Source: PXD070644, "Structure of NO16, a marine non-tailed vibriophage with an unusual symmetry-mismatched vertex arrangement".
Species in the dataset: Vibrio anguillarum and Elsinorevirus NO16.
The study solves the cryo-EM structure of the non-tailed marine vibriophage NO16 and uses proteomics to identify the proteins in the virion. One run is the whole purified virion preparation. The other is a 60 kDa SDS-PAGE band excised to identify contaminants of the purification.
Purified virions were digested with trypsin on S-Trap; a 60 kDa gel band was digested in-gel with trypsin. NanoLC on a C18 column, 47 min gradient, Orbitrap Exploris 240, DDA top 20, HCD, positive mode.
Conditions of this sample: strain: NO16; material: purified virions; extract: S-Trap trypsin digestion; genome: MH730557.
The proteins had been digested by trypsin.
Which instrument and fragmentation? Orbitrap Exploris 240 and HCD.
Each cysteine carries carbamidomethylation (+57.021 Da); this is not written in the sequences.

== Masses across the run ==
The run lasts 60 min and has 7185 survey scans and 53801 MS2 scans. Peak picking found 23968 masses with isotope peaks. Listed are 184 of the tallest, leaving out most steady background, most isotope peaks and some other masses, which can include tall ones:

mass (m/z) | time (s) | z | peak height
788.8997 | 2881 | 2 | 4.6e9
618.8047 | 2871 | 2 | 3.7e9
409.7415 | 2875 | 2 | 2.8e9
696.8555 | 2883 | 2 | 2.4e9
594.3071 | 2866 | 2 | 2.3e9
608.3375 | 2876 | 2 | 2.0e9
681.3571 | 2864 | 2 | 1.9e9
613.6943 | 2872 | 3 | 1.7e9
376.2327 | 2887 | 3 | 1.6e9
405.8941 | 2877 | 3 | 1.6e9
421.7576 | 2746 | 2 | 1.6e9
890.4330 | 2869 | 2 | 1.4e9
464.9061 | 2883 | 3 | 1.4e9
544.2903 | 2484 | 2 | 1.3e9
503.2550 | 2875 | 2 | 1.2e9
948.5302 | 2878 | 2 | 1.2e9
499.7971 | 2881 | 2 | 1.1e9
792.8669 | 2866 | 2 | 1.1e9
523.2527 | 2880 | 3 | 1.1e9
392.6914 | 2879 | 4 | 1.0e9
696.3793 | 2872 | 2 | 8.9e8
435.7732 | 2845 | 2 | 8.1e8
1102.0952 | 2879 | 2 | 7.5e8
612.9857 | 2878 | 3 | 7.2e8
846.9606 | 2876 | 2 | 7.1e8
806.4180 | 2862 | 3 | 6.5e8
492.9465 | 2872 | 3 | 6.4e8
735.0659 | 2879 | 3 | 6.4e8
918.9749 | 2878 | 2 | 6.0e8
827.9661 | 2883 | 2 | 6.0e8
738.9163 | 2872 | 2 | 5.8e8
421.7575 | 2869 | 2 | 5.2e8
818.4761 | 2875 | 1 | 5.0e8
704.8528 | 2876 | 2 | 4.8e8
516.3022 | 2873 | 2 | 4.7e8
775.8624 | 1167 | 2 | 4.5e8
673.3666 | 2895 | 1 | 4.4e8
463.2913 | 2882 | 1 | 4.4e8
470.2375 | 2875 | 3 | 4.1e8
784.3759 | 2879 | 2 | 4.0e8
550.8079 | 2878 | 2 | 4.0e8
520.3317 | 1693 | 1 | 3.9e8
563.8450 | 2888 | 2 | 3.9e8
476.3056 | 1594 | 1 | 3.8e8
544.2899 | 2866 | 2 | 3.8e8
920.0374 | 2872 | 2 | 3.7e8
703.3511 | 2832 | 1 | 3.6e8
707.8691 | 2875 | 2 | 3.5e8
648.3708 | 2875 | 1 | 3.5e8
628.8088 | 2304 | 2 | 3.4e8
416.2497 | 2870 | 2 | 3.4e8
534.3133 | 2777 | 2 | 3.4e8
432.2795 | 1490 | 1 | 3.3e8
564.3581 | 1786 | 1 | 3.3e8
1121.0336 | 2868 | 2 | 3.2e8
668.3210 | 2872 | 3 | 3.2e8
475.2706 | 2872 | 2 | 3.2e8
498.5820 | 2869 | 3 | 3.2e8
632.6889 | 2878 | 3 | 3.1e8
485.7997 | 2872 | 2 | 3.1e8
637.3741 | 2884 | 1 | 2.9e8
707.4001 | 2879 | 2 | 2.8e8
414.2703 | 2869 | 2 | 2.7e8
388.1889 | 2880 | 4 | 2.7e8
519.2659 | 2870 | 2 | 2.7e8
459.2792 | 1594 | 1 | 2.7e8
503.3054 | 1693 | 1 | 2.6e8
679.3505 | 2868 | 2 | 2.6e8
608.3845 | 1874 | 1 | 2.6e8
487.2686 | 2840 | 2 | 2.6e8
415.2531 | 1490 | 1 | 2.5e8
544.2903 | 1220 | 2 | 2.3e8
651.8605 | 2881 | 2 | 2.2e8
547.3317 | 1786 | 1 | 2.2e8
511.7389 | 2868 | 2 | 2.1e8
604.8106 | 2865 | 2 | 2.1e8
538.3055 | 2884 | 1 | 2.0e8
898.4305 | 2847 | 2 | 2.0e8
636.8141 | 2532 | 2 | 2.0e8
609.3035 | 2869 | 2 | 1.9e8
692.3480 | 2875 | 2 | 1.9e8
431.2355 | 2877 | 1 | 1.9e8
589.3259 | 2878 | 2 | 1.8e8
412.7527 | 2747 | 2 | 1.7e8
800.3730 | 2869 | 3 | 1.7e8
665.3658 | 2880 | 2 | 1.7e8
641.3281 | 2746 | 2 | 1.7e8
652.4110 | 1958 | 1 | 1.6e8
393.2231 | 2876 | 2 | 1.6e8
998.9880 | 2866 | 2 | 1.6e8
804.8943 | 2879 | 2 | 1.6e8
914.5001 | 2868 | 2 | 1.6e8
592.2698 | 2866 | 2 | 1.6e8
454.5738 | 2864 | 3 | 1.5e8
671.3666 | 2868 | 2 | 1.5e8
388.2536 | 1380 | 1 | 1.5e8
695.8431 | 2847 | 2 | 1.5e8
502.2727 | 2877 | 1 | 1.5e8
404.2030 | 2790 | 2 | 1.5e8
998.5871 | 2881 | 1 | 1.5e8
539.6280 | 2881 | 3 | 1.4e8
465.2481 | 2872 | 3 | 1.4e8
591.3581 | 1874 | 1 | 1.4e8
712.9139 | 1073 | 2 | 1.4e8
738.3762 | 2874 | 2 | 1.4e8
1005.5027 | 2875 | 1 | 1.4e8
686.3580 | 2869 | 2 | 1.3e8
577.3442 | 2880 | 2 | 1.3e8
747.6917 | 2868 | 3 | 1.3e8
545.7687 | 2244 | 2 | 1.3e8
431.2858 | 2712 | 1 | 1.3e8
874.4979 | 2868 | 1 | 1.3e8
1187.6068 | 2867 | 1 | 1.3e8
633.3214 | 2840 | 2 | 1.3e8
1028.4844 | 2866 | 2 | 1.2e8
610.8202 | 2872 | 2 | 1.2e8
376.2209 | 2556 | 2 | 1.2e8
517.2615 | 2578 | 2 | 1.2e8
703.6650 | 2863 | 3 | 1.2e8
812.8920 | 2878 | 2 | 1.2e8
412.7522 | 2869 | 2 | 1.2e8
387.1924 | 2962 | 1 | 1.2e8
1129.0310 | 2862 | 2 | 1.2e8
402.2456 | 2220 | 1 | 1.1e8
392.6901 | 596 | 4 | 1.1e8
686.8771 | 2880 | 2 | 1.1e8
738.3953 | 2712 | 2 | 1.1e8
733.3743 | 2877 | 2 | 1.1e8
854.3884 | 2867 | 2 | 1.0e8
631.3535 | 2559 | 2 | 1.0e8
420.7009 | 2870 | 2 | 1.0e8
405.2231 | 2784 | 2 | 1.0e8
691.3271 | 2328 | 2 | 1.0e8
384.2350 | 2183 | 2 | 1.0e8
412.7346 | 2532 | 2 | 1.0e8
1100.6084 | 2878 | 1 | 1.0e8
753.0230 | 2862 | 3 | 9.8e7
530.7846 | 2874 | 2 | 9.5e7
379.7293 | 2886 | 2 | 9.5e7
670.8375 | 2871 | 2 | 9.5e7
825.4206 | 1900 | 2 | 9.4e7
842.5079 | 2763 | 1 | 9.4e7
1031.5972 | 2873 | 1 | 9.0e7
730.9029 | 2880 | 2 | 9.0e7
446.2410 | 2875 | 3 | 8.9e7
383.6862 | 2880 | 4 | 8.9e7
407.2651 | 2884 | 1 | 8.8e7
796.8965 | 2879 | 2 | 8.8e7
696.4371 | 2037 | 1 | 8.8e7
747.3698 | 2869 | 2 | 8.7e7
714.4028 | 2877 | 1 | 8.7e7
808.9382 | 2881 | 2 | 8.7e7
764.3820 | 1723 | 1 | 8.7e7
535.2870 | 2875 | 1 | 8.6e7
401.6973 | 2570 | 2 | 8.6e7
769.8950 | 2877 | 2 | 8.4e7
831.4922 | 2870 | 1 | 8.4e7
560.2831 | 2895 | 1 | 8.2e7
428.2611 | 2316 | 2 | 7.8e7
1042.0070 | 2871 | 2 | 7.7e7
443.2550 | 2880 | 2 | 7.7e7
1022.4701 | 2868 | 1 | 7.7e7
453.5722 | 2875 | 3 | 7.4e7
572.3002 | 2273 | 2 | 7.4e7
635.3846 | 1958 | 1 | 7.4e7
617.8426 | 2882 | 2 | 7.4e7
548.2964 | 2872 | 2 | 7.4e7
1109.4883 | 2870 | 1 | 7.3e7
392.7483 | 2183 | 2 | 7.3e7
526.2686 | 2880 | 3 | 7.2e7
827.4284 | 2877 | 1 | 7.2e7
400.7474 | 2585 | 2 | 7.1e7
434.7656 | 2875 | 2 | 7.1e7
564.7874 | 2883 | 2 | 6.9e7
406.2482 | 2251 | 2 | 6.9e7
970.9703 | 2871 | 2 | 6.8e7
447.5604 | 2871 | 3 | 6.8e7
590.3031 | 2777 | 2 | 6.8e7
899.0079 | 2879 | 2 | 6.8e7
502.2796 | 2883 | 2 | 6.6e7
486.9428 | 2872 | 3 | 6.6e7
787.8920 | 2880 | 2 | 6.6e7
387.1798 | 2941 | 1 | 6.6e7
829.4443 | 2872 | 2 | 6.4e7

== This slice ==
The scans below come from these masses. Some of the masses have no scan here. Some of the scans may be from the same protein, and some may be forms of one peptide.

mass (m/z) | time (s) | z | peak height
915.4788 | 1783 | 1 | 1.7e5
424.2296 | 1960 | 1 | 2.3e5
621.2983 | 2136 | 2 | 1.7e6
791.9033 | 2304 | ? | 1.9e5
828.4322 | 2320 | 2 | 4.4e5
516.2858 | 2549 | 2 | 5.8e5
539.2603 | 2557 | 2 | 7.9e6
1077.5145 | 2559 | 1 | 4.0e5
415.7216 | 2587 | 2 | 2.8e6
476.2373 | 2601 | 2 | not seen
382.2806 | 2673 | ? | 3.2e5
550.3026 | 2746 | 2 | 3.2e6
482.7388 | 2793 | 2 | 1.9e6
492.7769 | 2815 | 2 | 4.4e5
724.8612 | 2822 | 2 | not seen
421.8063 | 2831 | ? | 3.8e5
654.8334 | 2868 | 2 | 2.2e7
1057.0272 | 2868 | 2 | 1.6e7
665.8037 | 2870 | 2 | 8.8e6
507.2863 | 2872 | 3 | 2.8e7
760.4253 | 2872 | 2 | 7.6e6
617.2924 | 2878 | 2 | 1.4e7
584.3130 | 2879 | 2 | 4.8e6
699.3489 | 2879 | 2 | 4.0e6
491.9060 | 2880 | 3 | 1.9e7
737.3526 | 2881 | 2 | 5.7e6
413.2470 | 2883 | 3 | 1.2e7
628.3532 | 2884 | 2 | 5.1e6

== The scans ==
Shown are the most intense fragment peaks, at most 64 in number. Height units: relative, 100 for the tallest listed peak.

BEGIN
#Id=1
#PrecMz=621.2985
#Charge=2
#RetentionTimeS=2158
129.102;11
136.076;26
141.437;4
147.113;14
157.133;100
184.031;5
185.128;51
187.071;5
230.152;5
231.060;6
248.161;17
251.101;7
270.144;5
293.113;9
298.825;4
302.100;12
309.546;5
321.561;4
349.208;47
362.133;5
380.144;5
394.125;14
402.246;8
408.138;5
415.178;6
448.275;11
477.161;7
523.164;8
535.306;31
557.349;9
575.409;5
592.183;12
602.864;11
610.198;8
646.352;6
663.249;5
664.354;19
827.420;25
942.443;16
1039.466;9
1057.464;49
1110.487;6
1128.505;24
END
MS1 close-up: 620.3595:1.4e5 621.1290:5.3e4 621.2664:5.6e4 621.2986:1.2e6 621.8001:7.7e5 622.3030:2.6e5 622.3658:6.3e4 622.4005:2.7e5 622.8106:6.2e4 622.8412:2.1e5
Ion assignments: y1 +K at 147.113; y2 +T at 248.161; y3 +T at 349.208; y4 +V at 448.275; y5 +S at 535.306; y6 +E at 664.354; y7 +Y at 827.420; y8 +D at 942.443; y9 +D at 1057.464; y10 +A at 1128.505; b2 +LA at 185.128; b4 +DD at 415.178; y1-H2O at 129.102; y2-H2O at 230.152; y6-H2O at 646.352; y9-H2O at 1039.466; y10-H2O at 1110.487; a2 at 157.133; int. AD at 187.071; int. DD at 231.060; int. YE at 293.113; int. ADD at 302.100; int. YES-H2O at 362.133; int. YES at 380.144; int. DDY at 394.125; int. DYE at 408.138; int. DDYE at 523.164; immonium Y at 136.076
Proposed sequence: LADDYESVTTK
Conf.: secure
Competing matches: none
Protein: Probable cytosol aminopeptidase (pepA, A0A191W6A9)

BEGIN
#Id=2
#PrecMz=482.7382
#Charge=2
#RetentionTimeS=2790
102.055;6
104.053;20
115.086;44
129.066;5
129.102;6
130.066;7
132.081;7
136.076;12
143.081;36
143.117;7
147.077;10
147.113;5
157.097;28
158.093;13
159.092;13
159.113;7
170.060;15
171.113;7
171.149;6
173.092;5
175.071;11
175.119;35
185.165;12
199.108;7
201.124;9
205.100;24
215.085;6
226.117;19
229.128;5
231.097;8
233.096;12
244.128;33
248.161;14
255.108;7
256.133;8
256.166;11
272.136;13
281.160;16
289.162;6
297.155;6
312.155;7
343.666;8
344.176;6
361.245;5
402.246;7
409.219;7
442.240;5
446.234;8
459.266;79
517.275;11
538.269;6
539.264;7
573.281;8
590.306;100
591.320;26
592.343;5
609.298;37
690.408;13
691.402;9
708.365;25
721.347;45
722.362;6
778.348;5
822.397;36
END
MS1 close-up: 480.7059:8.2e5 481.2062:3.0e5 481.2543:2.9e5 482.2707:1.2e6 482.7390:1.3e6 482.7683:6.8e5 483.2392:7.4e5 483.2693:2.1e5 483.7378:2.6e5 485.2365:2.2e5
Ion assignments: y1 +R at 175.119; y2 +N at 289.162; y3 +I at 402.246; y4 +G at 459.266; y5 +M at 590.306; y6 +M at 721.347; y7 +T at 822.397; b2 +AA at 143.081; b3 +T at 244.128; y1-NH3 at 158.093; y2-NH3 at 272.136; y4-NH3 at 442.240; y5-NH3 at 573.281; b3-H2O at 226.117; a2 at 115.086; int. GI-CO at 143.117; int. GI at 171.113; int. AT at 173.092; int. TM-CO at 205.100; int. TM-H2O at 215.085; int. TM at 233.096; immonium M at 104.053
Proposed sequence: AATMMGINR
Conf.: secure
Competing matches: none
Protein: DNA-binding protein Fis (fis, A0A191W6W8)
Likely interfering peptide: AAIVAEYAR, charge 2, m/z 482.27; its peaks: b3 at 256.166; y3 at 409.219; y5 at 609.298; y6 at 708.365

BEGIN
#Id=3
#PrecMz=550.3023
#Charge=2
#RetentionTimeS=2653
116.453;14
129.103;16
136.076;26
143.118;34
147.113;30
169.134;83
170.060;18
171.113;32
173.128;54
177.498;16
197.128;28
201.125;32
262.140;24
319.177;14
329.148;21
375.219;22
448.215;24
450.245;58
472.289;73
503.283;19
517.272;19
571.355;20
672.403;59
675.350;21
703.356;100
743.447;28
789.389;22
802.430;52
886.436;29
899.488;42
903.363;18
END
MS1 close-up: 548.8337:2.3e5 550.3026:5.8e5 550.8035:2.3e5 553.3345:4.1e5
Ion assignments: y1 +K at 147.113; y2 +D at 262.140; y4 +QL at 503.283; y6 +AE at 703.356; y7 +V at 802.430; y8 +P at 899.488; y8++ at 450.245; b2 +LS at 201.125; y1-H2O at 129.103; a2 at 173.128; int. VA-CO at 143.118; int. PV-CO at 169.134; int. VA at 171.113; int. PV at 197.128; int. AEQ at 329.148
Proposed sequence: LSPVAEQLDK
Conf.: secure
Competing matches: none
Protein: Probable cytosol aminopeptidase (pepA, A0A191W6A9)

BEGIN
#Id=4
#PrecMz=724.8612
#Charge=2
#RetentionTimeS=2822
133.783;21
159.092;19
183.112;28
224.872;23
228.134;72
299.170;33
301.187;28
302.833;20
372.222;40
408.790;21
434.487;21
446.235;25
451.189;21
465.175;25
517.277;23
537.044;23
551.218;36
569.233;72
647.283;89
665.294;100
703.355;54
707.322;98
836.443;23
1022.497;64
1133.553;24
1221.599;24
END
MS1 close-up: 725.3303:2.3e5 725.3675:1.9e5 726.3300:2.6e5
Ion assignments: y3 +GPK at 301.187; y4 +A at 372.222; y8 at 836.443; y10 +GE at 1022.497; y12 +AQ at 1221.599; b2 +IN at 228.134; b3 +A at 299.170
Proposed sequence: INAQGEGMYLAGPK
Conf.: probable
Competing matches: none
Protein: DNA-directed RNA polymerase subunit beta' (rpoC, A0A191W0Z3)

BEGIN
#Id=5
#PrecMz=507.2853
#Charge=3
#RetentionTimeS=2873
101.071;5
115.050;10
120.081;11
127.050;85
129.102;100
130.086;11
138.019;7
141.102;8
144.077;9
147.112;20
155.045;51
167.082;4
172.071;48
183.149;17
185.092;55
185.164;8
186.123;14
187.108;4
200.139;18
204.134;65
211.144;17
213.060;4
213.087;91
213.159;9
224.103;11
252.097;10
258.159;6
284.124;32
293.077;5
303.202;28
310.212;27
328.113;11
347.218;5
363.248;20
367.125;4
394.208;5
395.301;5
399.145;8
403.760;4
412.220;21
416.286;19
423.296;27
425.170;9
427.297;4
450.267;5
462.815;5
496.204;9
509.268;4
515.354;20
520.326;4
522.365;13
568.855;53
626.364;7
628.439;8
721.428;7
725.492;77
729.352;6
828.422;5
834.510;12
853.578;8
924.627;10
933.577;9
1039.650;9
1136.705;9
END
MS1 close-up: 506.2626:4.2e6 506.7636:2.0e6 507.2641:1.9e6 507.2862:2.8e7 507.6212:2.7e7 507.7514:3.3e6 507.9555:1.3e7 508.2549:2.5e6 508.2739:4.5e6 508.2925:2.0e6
Ion assignments: y1 +K at 147.112; y2 +G at 204.134; y3 +V at 303.202; y4 +L at 416.286; y5 +V at 515.354; y6 +I at 628.439; y7 +P at 725.492; y7++ at 363.248; y8 +K at 853.578; y8++ at 427.297; y9 +A at 924.627; y9++ at 462.815; y10 +D at 1039.650; y10++ at 520.326; y11 +P at 1136.705; y11++ at 568.855; y12++ +D at 626.364; y13+++ +P at 450.267; b2 +GN at 172.071; y1-H2O at 129.102; y1-NH3 at 130.086; y2-H2O at 186.123; y2-NH3 at 187.108; b2-NH3 at 155.045; b3-NH3 at 252.097; b4-NH3 at 367.125; a2 at 144.077; int. PI-CO at 183.149; int. PD-CO at 185.092; int. IV-CO at 185.164; int. AK at 200.139; int. PI at 211.144; int. PD at 213.087; int. IV at 213.159; int. PDA at 284.124; int. PIV at 310.212; int. DPD at 328.113; int. PDAK at 412.220; int. PIVL at 423.296; int. PDPDA at 496.204; int. PDAKP at 509.268; int. PIVLV at 522.365
Proposed sequence: GNPDPDAKPIVLVGK
Conf.: secure
Competing matches: none
Protein: Probable cytosol aminopeptidase (pepA, A0A191W6A9)

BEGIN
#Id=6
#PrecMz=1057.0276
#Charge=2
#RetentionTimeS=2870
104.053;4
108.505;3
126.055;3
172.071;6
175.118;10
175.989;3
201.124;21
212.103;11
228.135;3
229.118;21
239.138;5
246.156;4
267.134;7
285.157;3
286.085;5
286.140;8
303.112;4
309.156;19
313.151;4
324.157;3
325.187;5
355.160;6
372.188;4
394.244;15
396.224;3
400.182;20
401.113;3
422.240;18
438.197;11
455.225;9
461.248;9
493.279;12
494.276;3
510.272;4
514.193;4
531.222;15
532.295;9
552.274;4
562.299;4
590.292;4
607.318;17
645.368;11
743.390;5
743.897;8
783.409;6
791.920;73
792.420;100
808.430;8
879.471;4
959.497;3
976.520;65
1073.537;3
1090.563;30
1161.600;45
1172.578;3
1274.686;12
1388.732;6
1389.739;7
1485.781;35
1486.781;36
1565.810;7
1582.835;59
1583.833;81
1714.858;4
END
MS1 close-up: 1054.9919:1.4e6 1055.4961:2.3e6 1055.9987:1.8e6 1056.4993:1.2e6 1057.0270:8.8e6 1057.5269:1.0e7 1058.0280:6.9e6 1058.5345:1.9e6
Ion assignments: y1 +R at 175.118; y2 +A at 246.156; y4 +SQ at 461.248; y6 +LA at 645.368; y7 +Y at 808.430; y8 +A at 879.471; y9 +P at 976.520; y10 +N at 1090.563; y11 +A at 1161.600; y12 +I at 1274.686; y13 +N at 1388.732; y14 +P at 1485.781; y14++ at 743.390; y15 +P at 1582.835; y15++ at 791.920; b2 +DL at 229.118; b3 +G at 286.140; b4 +N at 400.182; b5 +M at 531.222; y9-NH3 at 959.497; y10-NH3 at 1073.537; y15-NH3 at 1565.810; y15-NH3++ at 783.409; b5-NH3 at 514.193; a2 at 201.124; a4 at 372.188; int. GN at 172.071; int. PN at 212.103; int. NI at 228.135; int. LGN at 285.157; int. GNM at 303.112; int. PPN at 309.156; int. PNI at 325.187; int. PNIA at 396.224; int. PPNI at 422.240; int. PPNIA at 493.279; int. PPNIAN at 607.318; immonium M at 104.053; y14++ isotope at 743.897; y15++ isotope at 792.420; y13 isotope at 1389.739; y14 isotope at 1486.781; y15 isotope at 1583.833
Proposed sequence: DLGNMPPNIANPAYLASQAR
Conf.: secure
Competing matches: none
Protein: Probable cytosol aminopeptidase (pepA, A0A191W6A9)

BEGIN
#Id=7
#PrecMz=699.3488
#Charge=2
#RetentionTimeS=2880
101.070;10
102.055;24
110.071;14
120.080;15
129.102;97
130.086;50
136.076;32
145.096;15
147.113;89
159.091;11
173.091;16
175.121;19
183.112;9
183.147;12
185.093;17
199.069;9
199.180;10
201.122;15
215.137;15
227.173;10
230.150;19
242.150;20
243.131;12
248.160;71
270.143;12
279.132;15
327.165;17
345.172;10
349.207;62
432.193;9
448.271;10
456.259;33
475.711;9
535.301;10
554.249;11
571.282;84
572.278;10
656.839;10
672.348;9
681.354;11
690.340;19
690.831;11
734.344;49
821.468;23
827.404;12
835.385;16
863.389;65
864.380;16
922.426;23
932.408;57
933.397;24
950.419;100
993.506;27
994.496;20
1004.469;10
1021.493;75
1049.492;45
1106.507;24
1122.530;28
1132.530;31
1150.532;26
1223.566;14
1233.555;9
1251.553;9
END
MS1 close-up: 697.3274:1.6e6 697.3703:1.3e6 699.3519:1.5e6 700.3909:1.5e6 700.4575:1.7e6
Relative to scan 1, this peptide measures about 156.10 Da heavier. Shared peaks include scan 1's y1, y2, y3, y4, y5 and y7. Moved by the same mass: that scan's b4 to 571.282 (b5 here).
Ion assignments: y1 +K at 147.113; y2 +T at 248.160; y3 +T at 349.207; y4 +V at 448.271; y5 +S at 535.301; y7 +YE at 827.404; b4 at 456.259; b5 +D at 571.282; b6 +Y at 734.344; b7 +E at 863.389; b7++ at 432.193; b8 +S at 950.419; b8++ at 475.711; b9 +V at 1049.492; b10 +T at 1150.532; y1-H2O at 129.102; y1-NH3 at 130.086; y2-H2O at 230.150; y11-H2O at 1223.566; b5-NH3 at 554.249; b8-H2O at 932.408; b8-NH3 at 933.397; b10-H2O at 1132.530; b11-H2O at 1233.555; a8 at 922.426; a9 at 1021.493; p-H2O++ at 690.340; p-NH3++ at 690.831; int. VT-H2O at 183.112; int. VT at 201.122; immonium E at 102.055; immonium Y at 136.076
Proposed sequence: RLADDYESVTTK
Conf.: secure
Competing matches: none
Protein: Probable cytosol aminopeptidase (pepA, A0A191W6A9)

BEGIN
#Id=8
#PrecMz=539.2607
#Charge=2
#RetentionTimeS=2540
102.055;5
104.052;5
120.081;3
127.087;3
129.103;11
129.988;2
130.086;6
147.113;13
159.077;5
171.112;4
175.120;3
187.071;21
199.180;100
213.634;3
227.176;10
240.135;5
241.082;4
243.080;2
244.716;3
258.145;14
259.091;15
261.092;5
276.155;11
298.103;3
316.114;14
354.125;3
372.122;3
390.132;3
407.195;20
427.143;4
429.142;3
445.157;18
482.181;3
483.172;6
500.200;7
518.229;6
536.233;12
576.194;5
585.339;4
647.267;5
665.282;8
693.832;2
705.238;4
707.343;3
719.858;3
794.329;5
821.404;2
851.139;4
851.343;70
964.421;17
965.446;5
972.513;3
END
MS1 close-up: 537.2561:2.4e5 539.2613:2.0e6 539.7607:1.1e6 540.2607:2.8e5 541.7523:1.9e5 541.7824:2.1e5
Ion assignments: y1 +K at 147.113; y2 +E at 276.155; y3 +M at 407.195; y4 +E at 536.233; y5 +E at 665.282; y6 +E at 794.329; y7 +G at 851.343; y8 +I at 964.421; b2 +II at 227.176; y1-H2O at 129.103; y1-NH3 at 130.086; y2-H2O at 258.145; y4-H2O at 518.229; y5-H2O at 647.267; a2 at 199.180; int. GE-CO at 159.077; int. IG at 171.112; int. GE at 187.071; int. EE-H2O at 241.082; int. EM-H2O at 243.080; int. EE at 259.091; int. EM at 261.092; int. GEE-H2O at 298.103; int. GEE at 316.114; int. EEM-H2O at 372.122; int. EEM at 390.132; int. GEEE at 445.157; immonium E at 102.055; immonium M at 104.052
Proposed sequence: IIGEEEMEK
Conf.: secure
Competing matches: none
Protein: Probable cytosol aminopeptidase (pepA, A0A191W6A9)

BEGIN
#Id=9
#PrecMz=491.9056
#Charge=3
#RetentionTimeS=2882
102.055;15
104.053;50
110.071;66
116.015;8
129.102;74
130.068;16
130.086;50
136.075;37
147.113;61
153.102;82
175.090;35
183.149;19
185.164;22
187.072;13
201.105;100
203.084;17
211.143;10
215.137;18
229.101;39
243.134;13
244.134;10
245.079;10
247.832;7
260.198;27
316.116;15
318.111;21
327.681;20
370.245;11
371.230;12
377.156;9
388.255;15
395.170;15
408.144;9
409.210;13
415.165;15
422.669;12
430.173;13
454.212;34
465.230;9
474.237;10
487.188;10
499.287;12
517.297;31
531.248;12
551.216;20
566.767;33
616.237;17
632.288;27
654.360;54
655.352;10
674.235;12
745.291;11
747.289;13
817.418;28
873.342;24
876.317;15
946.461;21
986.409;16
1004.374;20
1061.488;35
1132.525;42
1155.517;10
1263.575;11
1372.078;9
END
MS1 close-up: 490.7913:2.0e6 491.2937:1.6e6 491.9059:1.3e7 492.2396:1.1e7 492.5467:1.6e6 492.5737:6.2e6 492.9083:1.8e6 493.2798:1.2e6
Ion assignments: y1 +K at 147.113; y2 +L at 260.198; y3 +Q at 388.255; y4 +E at 517.297; y5 +H at 654.360; y5++ at 327.681; y6 +Y at 817.418; y6++ at 409.210; y7 +E at 946.461; y8 +D at 1061.488; y8++ at 531.248; y9 +A at 1132.525; y9++ at 566.767; y10 +M at 1263.575; y10++ at 632.288; y11+++ +P at 454.212; b2 +LP at 211.143; y1-H2O at 129.102; y1-NH3 at 130.086; y3-H2O at 370.245; y3-NH3 at 371.230; y4-H2O at 499.287; a2 at 183.149; int. MA-CO at 175.090; int. AD at 187.072; int. PM-CO at 201.105; int. MA at 203.084; int. PM at 229.101; int. DE at 245.079; int. ADE at 316.116; int. MAD at 318.111; int. HEQ-H2O at 377.156; int. HEQ at 395.170; int. PMAD at 415.165; int. EYH at 430.173; immonium E at 102.055; immonium M at 104.053; immonium H at 110.071; immonium Y at 136.075
Proposed sequence: LPMADEYHEQLK
Conf.: secure
Competing matches: none
Protein: Probable cytosol aminopeptidase (pepA, A0A191W6A9)

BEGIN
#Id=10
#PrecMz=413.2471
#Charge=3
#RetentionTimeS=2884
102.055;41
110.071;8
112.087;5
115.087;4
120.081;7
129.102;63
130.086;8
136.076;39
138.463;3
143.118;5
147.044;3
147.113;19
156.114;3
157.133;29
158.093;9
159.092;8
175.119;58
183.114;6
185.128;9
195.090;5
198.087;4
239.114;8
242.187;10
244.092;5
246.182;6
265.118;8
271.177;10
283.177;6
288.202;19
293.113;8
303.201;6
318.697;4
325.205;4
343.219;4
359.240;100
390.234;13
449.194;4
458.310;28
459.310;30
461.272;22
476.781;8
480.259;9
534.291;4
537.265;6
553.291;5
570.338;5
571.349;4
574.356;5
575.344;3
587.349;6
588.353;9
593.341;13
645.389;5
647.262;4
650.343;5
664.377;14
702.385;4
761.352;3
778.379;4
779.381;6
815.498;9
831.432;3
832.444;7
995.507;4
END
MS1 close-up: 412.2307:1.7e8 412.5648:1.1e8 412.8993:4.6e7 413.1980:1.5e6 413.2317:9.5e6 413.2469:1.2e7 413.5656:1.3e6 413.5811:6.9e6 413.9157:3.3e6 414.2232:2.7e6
Ion assignments: y1 +K at 147.113; y2 +V at 246.182; y3 +G at 303.201; y4 +S at 390.234; y5 +A at 461.272; y6 +I at 574.356; y7 +A at 645.389; y9 +GL at 815.498; y10++ +H at 476.781; b2 +AI at 185.128; b5 +THG at 480.259; b6 +L at 593.341; b7 +A at 664.377; y1-H2O at 129.102; y1-NH3 at 130.086; a2 at 157.133; immonium H at 110.071
Proposed sequence: AITHGLAIASGVK
Conf.: secure
Competing matches: none
Protein: Probable cytosol aminopeptidase (pepA, A0A191W6A9)

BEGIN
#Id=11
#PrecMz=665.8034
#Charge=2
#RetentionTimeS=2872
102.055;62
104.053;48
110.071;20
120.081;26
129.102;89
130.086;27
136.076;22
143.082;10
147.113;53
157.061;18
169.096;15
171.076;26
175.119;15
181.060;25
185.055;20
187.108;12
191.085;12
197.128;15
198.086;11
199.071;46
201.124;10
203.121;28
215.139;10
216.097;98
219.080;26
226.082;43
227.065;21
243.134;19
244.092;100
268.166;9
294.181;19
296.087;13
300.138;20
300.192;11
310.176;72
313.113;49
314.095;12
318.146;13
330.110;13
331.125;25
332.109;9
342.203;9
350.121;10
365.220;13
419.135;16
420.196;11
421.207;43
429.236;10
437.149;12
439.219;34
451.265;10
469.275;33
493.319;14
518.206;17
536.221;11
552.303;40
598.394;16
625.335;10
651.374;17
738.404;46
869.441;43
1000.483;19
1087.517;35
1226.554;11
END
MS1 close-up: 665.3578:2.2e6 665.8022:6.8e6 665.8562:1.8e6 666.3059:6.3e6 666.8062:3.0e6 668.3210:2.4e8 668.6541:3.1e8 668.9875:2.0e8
Ion assignments: y1 +K at 147.113; y2 +Y at 310.176; y3 +E at 439.219; y4 +I at 552.303; y5 +V at 651.374; y6 +S at 738.404; y7 +M at 869.441; y8 +M at 1000.483; y9 +S at 1087.517; b2 +NE at 244.092; b3 +S at 331.125; y1-H2O at 129.102; y1-NH3 at 130.086; y3-H2O at 421.207; b2-H2O at 226.082; b2-NH3 at 227.065; b3-H2O at 313.113; b3-NH3 at 314.095; a2 at 216.097; int. SV-H2O at 169.096; int. SV at 187.108; int. SM-CO at 191.085; int. IE-CO at 215.139; int. SM at 219.080; int. IE at 243.134; int. MSV-H2O at 300.138; int. SVI at 300.192; int. MSV at 318.146; int. SMM-H2O at 332.109; int. VIE at 342.203; int. SMM at 350.121; int. SVIE at 429.236; int. SMMS at 437.149; immonium E at 102.055; immonium M at 104.053; immonium Y at 136.076
Proposed sequence: NESMMSVIEYK
Conf.: secure
Competing matches: none
Protein: Probable cytosol aminopeptidase (pepA, A0A191W6A9)

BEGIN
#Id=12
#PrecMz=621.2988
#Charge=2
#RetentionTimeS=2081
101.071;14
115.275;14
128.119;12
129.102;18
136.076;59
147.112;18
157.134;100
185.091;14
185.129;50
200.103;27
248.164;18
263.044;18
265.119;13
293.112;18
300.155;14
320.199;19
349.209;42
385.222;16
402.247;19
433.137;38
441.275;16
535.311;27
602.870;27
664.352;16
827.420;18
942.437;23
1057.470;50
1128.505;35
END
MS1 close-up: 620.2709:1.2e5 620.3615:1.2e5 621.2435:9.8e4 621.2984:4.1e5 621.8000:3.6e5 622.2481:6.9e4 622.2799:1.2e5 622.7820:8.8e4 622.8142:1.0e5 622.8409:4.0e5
The same precursor as scan 1. Recurring here: scan 1's y2, y3, y5, y6, y7, y8, y9 and y10.
Ion assignments: y1 +K at 147.112; y2 +T at 248.164; y3 +T at 349.209; y5 +SV at 535.311; y6 +E at 664.352; y7 +Y at 827.420; y8 +D at 942.437; y9 +D at 1057.470; y10 +A at 1128.505; b2 +LA at 185.129; b3 +D at 300.155; y1-H2O at 129.102; a2 at 157.134; int. YE-CO at 265.119; int. YE at 293.112; immonium Y at 136.076
Proposed sequence: LADDYESVTTK
Conf.: secure
Competing matches: none
Protein: Probable cytosol aminopeptidase (pepA, A0A191W6A9)

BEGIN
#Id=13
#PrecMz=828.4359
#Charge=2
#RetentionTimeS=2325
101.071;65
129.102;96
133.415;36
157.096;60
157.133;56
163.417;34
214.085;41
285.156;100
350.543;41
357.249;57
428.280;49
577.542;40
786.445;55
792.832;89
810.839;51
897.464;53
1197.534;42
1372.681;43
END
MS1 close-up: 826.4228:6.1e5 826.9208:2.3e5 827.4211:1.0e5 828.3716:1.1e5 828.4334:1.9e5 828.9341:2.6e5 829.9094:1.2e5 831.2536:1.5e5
Ion assignments: y3 +PIK at 357.249; y4 +A at 428.280; y8 at 786.445; b2 +GV at 157.096; b3 +Q at 285.156; y9-NH3 at 897.464; a2 at 129.102; immonium Q at 101.071
Proposed sequence: GVQAGDTIQSGVDAPIK
Conf.: probable
Competing matches: none
Protein: Large ribosomal subunit protein uL2 (rplB, A0A191W6P6)

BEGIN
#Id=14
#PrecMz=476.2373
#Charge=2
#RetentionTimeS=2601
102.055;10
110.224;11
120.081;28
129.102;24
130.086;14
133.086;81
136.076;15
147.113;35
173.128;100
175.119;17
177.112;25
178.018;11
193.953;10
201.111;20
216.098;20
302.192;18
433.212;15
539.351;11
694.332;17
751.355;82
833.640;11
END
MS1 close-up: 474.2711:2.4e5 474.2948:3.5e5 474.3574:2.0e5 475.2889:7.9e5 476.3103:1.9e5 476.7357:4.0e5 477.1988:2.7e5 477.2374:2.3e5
Ion assignments: no assignments
Proposed sequence: none found

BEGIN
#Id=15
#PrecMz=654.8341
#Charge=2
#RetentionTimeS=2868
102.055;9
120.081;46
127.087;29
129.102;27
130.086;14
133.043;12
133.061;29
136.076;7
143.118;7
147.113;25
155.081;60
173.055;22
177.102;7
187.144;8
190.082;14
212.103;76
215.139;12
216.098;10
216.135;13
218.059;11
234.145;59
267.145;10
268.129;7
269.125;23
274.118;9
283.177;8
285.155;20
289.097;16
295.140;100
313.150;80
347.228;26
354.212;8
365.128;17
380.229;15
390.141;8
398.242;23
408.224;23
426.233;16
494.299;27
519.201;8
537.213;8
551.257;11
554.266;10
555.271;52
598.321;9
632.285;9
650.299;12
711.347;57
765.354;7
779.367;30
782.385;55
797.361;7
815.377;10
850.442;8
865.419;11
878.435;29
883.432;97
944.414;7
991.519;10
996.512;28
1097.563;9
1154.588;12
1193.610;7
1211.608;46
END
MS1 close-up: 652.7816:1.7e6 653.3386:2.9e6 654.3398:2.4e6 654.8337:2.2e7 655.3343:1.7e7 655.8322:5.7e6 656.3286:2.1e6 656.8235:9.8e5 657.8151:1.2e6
Ion assignments: y1 +K at 147.113; y2 +S at 234.145; y3 +L at 347.228; y4 +F at 494.299; y6 +GC at 711.347; y7 +A at 782.385; y8 +T at 883.432; y9 +I at 996.512; y10 +T at 1097.563; y11 +G at 1154.588; y12 +G at 1211.608; b2 +PG at 155.081; b3 +G at 212.103; b4 +T at 313.150; b5 +I at 426.233; b7 +TA at 598.321; b9 +GC at 815.377; y1-H2O at 129.102; y1-NH3 at 130.086; y2-H2O at 216.135; y7-NH3 at 765.354; y8-H2O at 865.419; b4-H2O at 295.140; b5-H2O at 408.224; b9-H2O at 797.361; a2 at 127.087; a4 at 285.155; a5 at 398.242; int. TI-CO at 187.144; int. TI at 215.139; int. GGT at 216.098; int. GC at 218.059; int. AGC at 289.097; int. GCF at 365.128; int. TAGC at 390.141; immonium F at 120.081; immonium C(cam) at 133.043
Proposed sequence: PGGTITAGCFLSK
Conf.: secure
Competing matches: none
Protein: Probable cytosol aminopeptidase (pepA, A0A191W6A9)

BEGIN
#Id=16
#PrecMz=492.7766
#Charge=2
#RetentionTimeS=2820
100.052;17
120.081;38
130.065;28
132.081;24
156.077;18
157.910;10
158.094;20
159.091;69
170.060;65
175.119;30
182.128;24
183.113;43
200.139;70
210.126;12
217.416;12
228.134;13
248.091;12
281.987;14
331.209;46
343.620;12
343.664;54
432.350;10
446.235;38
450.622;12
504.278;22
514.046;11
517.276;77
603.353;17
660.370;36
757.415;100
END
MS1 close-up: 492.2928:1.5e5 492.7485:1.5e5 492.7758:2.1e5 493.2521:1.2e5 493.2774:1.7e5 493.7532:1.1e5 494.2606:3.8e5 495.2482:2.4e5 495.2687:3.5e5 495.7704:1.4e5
Ion assignments: y1 +R at 175.119; y4 +LSE at 504.278; y5 +V at 603.353; y6 +G at 660.370; y7 +P at 757.415; b2 +QV at 228.134; y1-NH3 at 158.094; b2-H2O at 210.126; a2 at 200.139
Proposed sequence: QVPGVLSER
Conf.: secure
Competing matches: none
Protein: Probable cytosol aminopeptidase (pepA, A0A191W6A9)

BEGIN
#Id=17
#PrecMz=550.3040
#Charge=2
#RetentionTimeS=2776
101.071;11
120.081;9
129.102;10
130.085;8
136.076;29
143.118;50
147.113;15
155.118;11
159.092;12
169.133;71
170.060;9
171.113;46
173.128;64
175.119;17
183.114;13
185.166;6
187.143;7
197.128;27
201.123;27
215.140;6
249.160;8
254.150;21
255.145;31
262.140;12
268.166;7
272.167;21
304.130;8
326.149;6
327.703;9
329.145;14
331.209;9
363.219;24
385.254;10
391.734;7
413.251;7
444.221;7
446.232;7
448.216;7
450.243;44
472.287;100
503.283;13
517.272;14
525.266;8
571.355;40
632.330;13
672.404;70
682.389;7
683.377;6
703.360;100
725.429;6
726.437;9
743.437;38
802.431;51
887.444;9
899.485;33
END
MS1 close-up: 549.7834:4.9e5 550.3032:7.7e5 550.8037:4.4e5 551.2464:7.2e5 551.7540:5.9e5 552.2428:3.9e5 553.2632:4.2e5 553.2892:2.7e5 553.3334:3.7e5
Same precursor as scan 3, but 2 min later. Shared peaks include scan 3's b2, y1, y2, y4, y6, y7, y8 and y8++.
Ion assignments: y1 +K at 147.113; y2 +D at 262.140; y4 +QL at 503.283; y5 +E at 632.330; y6 +A at 703.360; y7 +V at 802.431; y8 +P at 899.485; y8++ at 450.243; b2 +LS at 201.123; y1-H2O at 129.102; y1-NH3 at 130.085; b2-H2O at 183.114; a2 at 173.128; int. PVA at 268.166; int. AEQ at 329.145; int. PVAEQ at 525.266; immonium Q at 101.071
Proposed sequence: LSPVAEQLDK
Conf.: secure
Competing matches: none
Protein: Probable cytosol aminopeptidase (pepA, A0A191W6A9)

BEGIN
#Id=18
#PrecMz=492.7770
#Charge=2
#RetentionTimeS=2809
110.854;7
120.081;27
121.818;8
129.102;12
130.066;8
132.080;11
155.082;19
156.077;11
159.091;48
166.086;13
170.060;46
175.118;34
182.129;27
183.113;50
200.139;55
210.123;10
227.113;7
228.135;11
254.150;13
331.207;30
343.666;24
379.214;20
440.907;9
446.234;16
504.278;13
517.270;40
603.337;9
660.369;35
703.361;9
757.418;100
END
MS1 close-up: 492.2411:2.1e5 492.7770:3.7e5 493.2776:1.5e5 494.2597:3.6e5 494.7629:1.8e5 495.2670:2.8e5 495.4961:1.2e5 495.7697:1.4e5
Same precursor as scan 16 and at about the same time. Shared peaks include that scan's b2, y1, y4, y6 and y7.
Ion assignments: y1 +R at 175.118; y4 +LSE at 504.278; y5 +V at 603.337; y6 +G at 660.369; y7 +P at 757.418; y7++ at 379.214; b2 +QV at 228.135; b2-H2O at 210.123; a2 at 200.139; int. VPG at 254.150
Proposed sequence: QVPGVLSER
Conf.: secure
Competing matches: none
Protein: Probable cytosol aminopeptidase (pepA, A0A191W6A9)

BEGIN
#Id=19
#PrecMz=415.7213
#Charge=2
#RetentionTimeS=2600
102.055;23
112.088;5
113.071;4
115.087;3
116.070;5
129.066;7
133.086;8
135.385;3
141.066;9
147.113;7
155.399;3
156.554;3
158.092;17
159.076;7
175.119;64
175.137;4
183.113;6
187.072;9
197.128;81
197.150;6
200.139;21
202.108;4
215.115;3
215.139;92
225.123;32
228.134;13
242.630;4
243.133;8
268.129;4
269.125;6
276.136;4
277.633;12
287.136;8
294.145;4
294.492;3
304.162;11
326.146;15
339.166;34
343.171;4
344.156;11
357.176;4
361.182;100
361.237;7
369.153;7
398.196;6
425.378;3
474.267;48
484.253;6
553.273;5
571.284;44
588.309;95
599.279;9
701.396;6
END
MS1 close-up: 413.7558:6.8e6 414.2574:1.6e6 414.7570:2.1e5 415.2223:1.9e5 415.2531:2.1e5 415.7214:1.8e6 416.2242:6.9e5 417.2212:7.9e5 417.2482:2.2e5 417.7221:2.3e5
Ion assignments: y1 +R at 175.119; y2 +E at 304.162; y3 +G at 361.182; y4 +L at 474.267; y5 +N at 588.309; y6 +L at 701.396; b2 +EL at 243.133; b3 +N at 357.176; y1-NH3 at 158.092; y2-NH3 at 287.136; y3-H2O at 343.171; y3-NH3 at 344.156; y5-NH3 at 571.284; b2-H2O at 225.123; b3-H2O at 339.166; a1 at 102.055; a2 at 215.139; int. GE-CO at 159.076; int. GE at 187.072; int. LN-CO at 200.139; int. LN at 228.134; immonium R-NH3 at 112.088
Proposed sequence: ELNLGER
Conf.: secure
Competing matches: none
Protein: Probable cytosol aminopeptidase (pepA, A0A191W6A9)

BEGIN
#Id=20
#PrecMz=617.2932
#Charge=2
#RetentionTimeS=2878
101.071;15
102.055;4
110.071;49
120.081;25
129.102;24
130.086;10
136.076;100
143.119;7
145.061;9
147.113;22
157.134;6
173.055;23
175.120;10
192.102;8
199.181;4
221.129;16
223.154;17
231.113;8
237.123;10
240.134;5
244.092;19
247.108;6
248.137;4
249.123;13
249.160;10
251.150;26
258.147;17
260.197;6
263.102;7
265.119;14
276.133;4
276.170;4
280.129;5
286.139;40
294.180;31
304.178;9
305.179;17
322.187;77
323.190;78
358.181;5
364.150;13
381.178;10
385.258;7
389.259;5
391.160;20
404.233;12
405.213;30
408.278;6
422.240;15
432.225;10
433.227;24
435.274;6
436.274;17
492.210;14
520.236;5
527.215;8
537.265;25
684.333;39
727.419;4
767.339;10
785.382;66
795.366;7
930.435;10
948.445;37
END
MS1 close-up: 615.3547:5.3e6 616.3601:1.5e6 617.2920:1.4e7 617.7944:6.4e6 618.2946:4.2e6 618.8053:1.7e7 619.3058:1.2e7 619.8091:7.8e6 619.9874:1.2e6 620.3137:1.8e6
Ion assignments: y1 +K at 147.113; y2 +F at 294.180; y3 +Q at 422.240; y4 +D at 537.265; y5 +F at 684.333; y6 +T at 785.382; y7 +Y at 948.445; b2 +DG at 173.055; b3 +L at 286.139; y1-H2O at 129.102; y1-NH3 at 130.086; y2-H2O at 276.170; y3-NH3 at 405.213; y4-NH3 at 520.236; y7-H2O at 930.435; a2 at 145.061; a3 at 258.147; int. TF-CO at 221.129; int. TF-H2O at 231.113; int. YT-CO at 237.123; int. DQ at 244.092; int. YT-H2O at 247.108; int. QF-CO at 248.137; int. TF at 249.123; int. FD at 263.102; int. YT at 265.119; int. QF at 276.133; int. TFD at 364.150; int. FDQ at 391.160; int. TFDQ at 492.210; int. YTFD at 527.215; immonium Q at 101.071; immonium F at 120.081; immonium Y at 136.076
Proposed sequence: DGLYTFDQFK
Conf.: secure
Competing matches: none
Protein: Probable cytosol aminopeptidase (pepA, A0A191W6A9)

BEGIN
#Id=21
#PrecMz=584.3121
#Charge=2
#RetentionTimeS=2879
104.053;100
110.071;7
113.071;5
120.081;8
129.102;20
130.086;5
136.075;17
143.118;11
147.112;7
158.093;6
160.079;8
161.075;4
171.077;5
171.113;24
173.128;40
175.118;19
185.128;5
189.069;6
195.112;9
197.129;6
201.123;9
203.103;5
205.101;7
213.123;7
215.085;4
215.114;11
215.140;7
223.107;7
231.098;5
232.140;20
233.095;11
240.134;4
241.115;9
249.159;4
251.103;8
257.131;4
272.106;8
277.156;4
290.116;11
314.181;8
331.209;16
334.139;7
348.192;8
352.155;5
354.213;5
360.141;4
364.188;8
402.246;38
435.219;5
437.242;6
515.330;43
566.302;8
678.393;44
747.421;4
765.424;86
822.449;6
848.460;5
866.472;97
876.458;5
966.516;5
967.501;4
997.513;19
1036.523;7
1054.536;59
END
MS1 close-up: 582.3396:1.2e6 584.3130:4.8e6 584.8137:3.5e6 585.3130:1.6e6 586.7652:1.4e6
Ion assignments: y1 +R at 175.118; y2 +G at 232.140; y3 +V at 331.209; y4 +A at 402.246; y5 +L at 515.330; y6 +Y at 678.393; y7 +S at 765.424; y8 +T at 866.472; y9 +M at 997.513; y10 +G at 1054.536; b2 +LG at 171.113; y1-NH3 at 158.093; y2-NH3 at 215.114; y3-NH3 at 314.181; y7-H2O at 747.421; y8-H2O at 848.460; y10-H2O at 1036.523; a2 at 143.118; int. GM-CO at 161.075; int. LA at 185.128; int. GM at 189.069; int. MT-CO at 205.101; int. MT-H2O at 215.085; int. SY-CO at 223.107; int. MT at 233.095; int. YL-CO at 249.159; int. SY at 251.103; int. GMT-H2O at 272.106; int. YL at 277.156; int. GMT at 290.116; int. YLA at 348.192; int. SYL at 364.188; immonium M at 104.053; immonium Y at 136.075
Proposed sequence: LGMTSYLAVGR
Conf.: secure
Competing matches: none
Protein: Probable cytosol aminopeptidase (pepA, A0A191W6A9)

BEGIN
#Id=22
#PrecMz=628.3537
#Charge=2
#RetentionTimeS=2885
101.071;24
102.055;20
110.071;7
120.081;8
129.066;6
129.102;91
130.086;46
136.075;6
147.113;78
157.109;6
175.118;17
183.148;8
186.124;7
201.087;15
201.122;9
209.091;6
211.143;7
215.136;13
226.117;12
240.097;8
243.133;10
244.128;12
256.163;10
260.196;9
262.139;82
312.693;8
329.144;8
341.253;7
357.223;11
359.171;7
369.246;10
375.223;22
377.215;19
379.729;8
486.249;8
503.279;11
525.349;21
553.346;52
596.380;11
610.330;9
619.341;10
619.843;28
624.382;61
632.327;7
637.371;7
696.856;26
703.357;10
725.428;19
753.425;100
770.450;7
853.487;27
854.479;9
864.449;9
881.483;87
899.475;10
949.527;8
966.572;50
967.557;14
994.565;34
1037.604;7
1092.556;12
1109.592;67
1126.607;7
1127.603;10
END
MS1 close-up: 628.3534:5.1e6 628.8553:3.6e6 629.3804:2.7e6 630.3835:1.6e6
Against scan 17, the neutral mass is about 156.10 Da heavier. Recurring here: scan 17's y1, y2, y4, y5, y6 and y8. Shifted by that mass: scan 17's b2 to 357.223 (b3 here).
Ion assignments: y1 +K at 147.113; y2 +D at 262.139; y3 +L at 375.223; y4 +Q at 503.279; y5 +E at 632.327; y6 +A at 703.357; y8 +PV at 899.475; b3 +RLS at 357.223; b5 +PV at 553.346; b6 +A at 624.382; b6++ at 312.693; b7 +E at 753.425; b7++ at 377.215; b8 +Q at 881.483; b9 +L at 994.565; b10 +D at 1109.592; y1-H2O at 129.102; y1-NH3 at 130.086; y2-H2O at 244.128; y4-NH3 at 486.249; b8-NH3 at 864.449; b10-NH3 at 1092.556; a5 at 525.349; a7 at 725.428; a8 at 853.487; a9 at 966.572; p-H2O++ at 619.341; p-NH3++ at 619.843; int. AE at 201.087; int. LS at 201.122; int. AEQ at 329.144; immonium Q at 101.071; immonium E at 102.055
Proposed sequence: RLSPVAEQLDK
Conf.: secure
Competing matches: none
Protein: Probable cytosol aminopeptidase (pepA, A0A191W6A9)

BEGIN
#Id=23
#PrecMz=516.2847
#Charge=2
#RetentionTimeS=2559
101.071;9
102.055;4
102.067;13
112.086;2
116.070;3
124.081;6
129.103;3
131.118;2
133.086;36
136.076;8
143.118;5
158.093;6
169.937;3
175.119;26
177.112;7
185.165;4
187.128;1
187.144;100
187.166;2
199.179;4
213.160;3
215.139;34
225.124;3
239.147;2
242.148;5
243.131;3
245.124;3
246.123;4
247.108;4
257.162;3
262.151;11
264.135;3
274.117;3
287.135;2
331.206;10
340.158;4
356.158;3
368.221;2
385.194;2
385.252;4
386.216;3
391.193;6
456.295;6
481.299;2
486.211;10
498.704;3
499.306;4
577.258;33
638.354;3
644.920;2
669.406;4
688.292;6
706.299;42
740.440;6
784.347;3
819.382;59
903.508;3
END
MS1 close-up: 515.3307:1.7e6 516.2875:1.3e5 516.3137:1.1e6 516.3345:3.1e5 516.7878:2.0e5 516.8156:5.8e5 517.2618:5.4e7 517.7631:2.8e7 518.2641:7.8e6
Ion assignments: y1 +R at 175.119; y3 +PI at 385.252; y4 +A at 456.295; y6 +NV at 669.406; y7 +A at 740.440; y8 +Y at 903.508; y1-NH3 at 158.093; b2-H2O at 274.117; a1 at 101.071; a2 at 264.135; immonium R-NH3 at 112.086; immonium Y at 136.076
Proposed sequence: QYANVAPIR
Conf.: probable
Competing matches: none
Protein: Uncharacterized protein (EAY46_23080, A0ABR9ZBN6)

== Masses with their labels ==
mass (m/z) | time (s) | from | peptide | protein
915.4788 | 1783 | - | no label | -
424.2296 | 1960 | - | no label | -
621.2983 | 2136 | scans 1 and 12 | LADDYESVTTK | pepA
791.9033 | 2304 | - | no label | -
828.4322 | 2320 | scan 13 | GVQAGDTIQSGVDAPIK | rplB
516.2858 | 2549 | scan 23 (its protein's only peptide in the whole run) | QYANVAPIR | Uncharacterized protein (A0ABR9ZBN6) (rests on one peptide)
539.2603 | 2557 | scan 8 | IIGEEEMEK | pepA
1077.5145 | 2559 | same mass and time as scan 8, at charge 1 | IIGEEEMEK | pepA
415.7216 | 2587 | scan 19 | ELNLGER | pepA
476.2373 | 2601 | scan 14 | no label | -
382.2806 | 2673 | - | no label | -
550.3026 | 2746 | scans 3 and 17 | LSPVAEQLDK | pepA
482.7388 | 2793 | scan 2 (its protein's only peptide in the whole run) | AATMMGINR | fis (rests on one peptide)
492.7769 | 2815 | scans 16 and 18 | QVPGVLSER | pepA
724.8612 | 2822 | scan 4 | INAQGEGMYLAGPK | rpoC
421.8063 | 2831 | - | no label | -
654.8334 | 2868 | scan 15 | PGGTITAGCFLSK | pepA
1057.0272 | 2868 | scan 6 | DLGNMPPNIANPAYLASQAR | pepA
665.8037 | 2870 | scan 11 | NESMMSVIEYK | pepA
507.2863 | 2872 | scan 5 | GNPDPDAKPIVLVGK | pepA
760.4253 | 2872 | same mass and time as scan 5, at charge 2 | GNPDPDAKPIVLVGK | pepA
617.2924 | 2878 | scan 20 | DGLYTFDQFK | pepA
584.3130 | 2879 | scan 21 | LGMTSYLAVGR | pepA
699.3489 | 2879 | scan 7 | RLADDYESVTTK | pepA
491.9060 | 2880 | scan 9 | LPMADEYHEQLK | pepA
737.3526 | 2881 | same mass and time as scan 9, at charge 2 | LPMADEYHEQLK | pepA
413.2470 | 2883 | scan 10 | AITHGLAIASGVK | pepA
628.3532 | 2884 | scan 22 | RLSPVAEQLDK | pepA

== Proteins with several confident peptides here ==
- Scans 1, 3, 5, 6, 7, 8, 9, 10, 11, 12, 15, 16, 17, 18, 19, 20, 21 and 22: 15 peptides of Probable cytosol aminopeptidase (pepA, A0A191W6A9). These scans cover residues 27-37, 64-72, 135-144, 166-185, 189-240, 244-269, 419-430 and 443-455 of its 502 residues.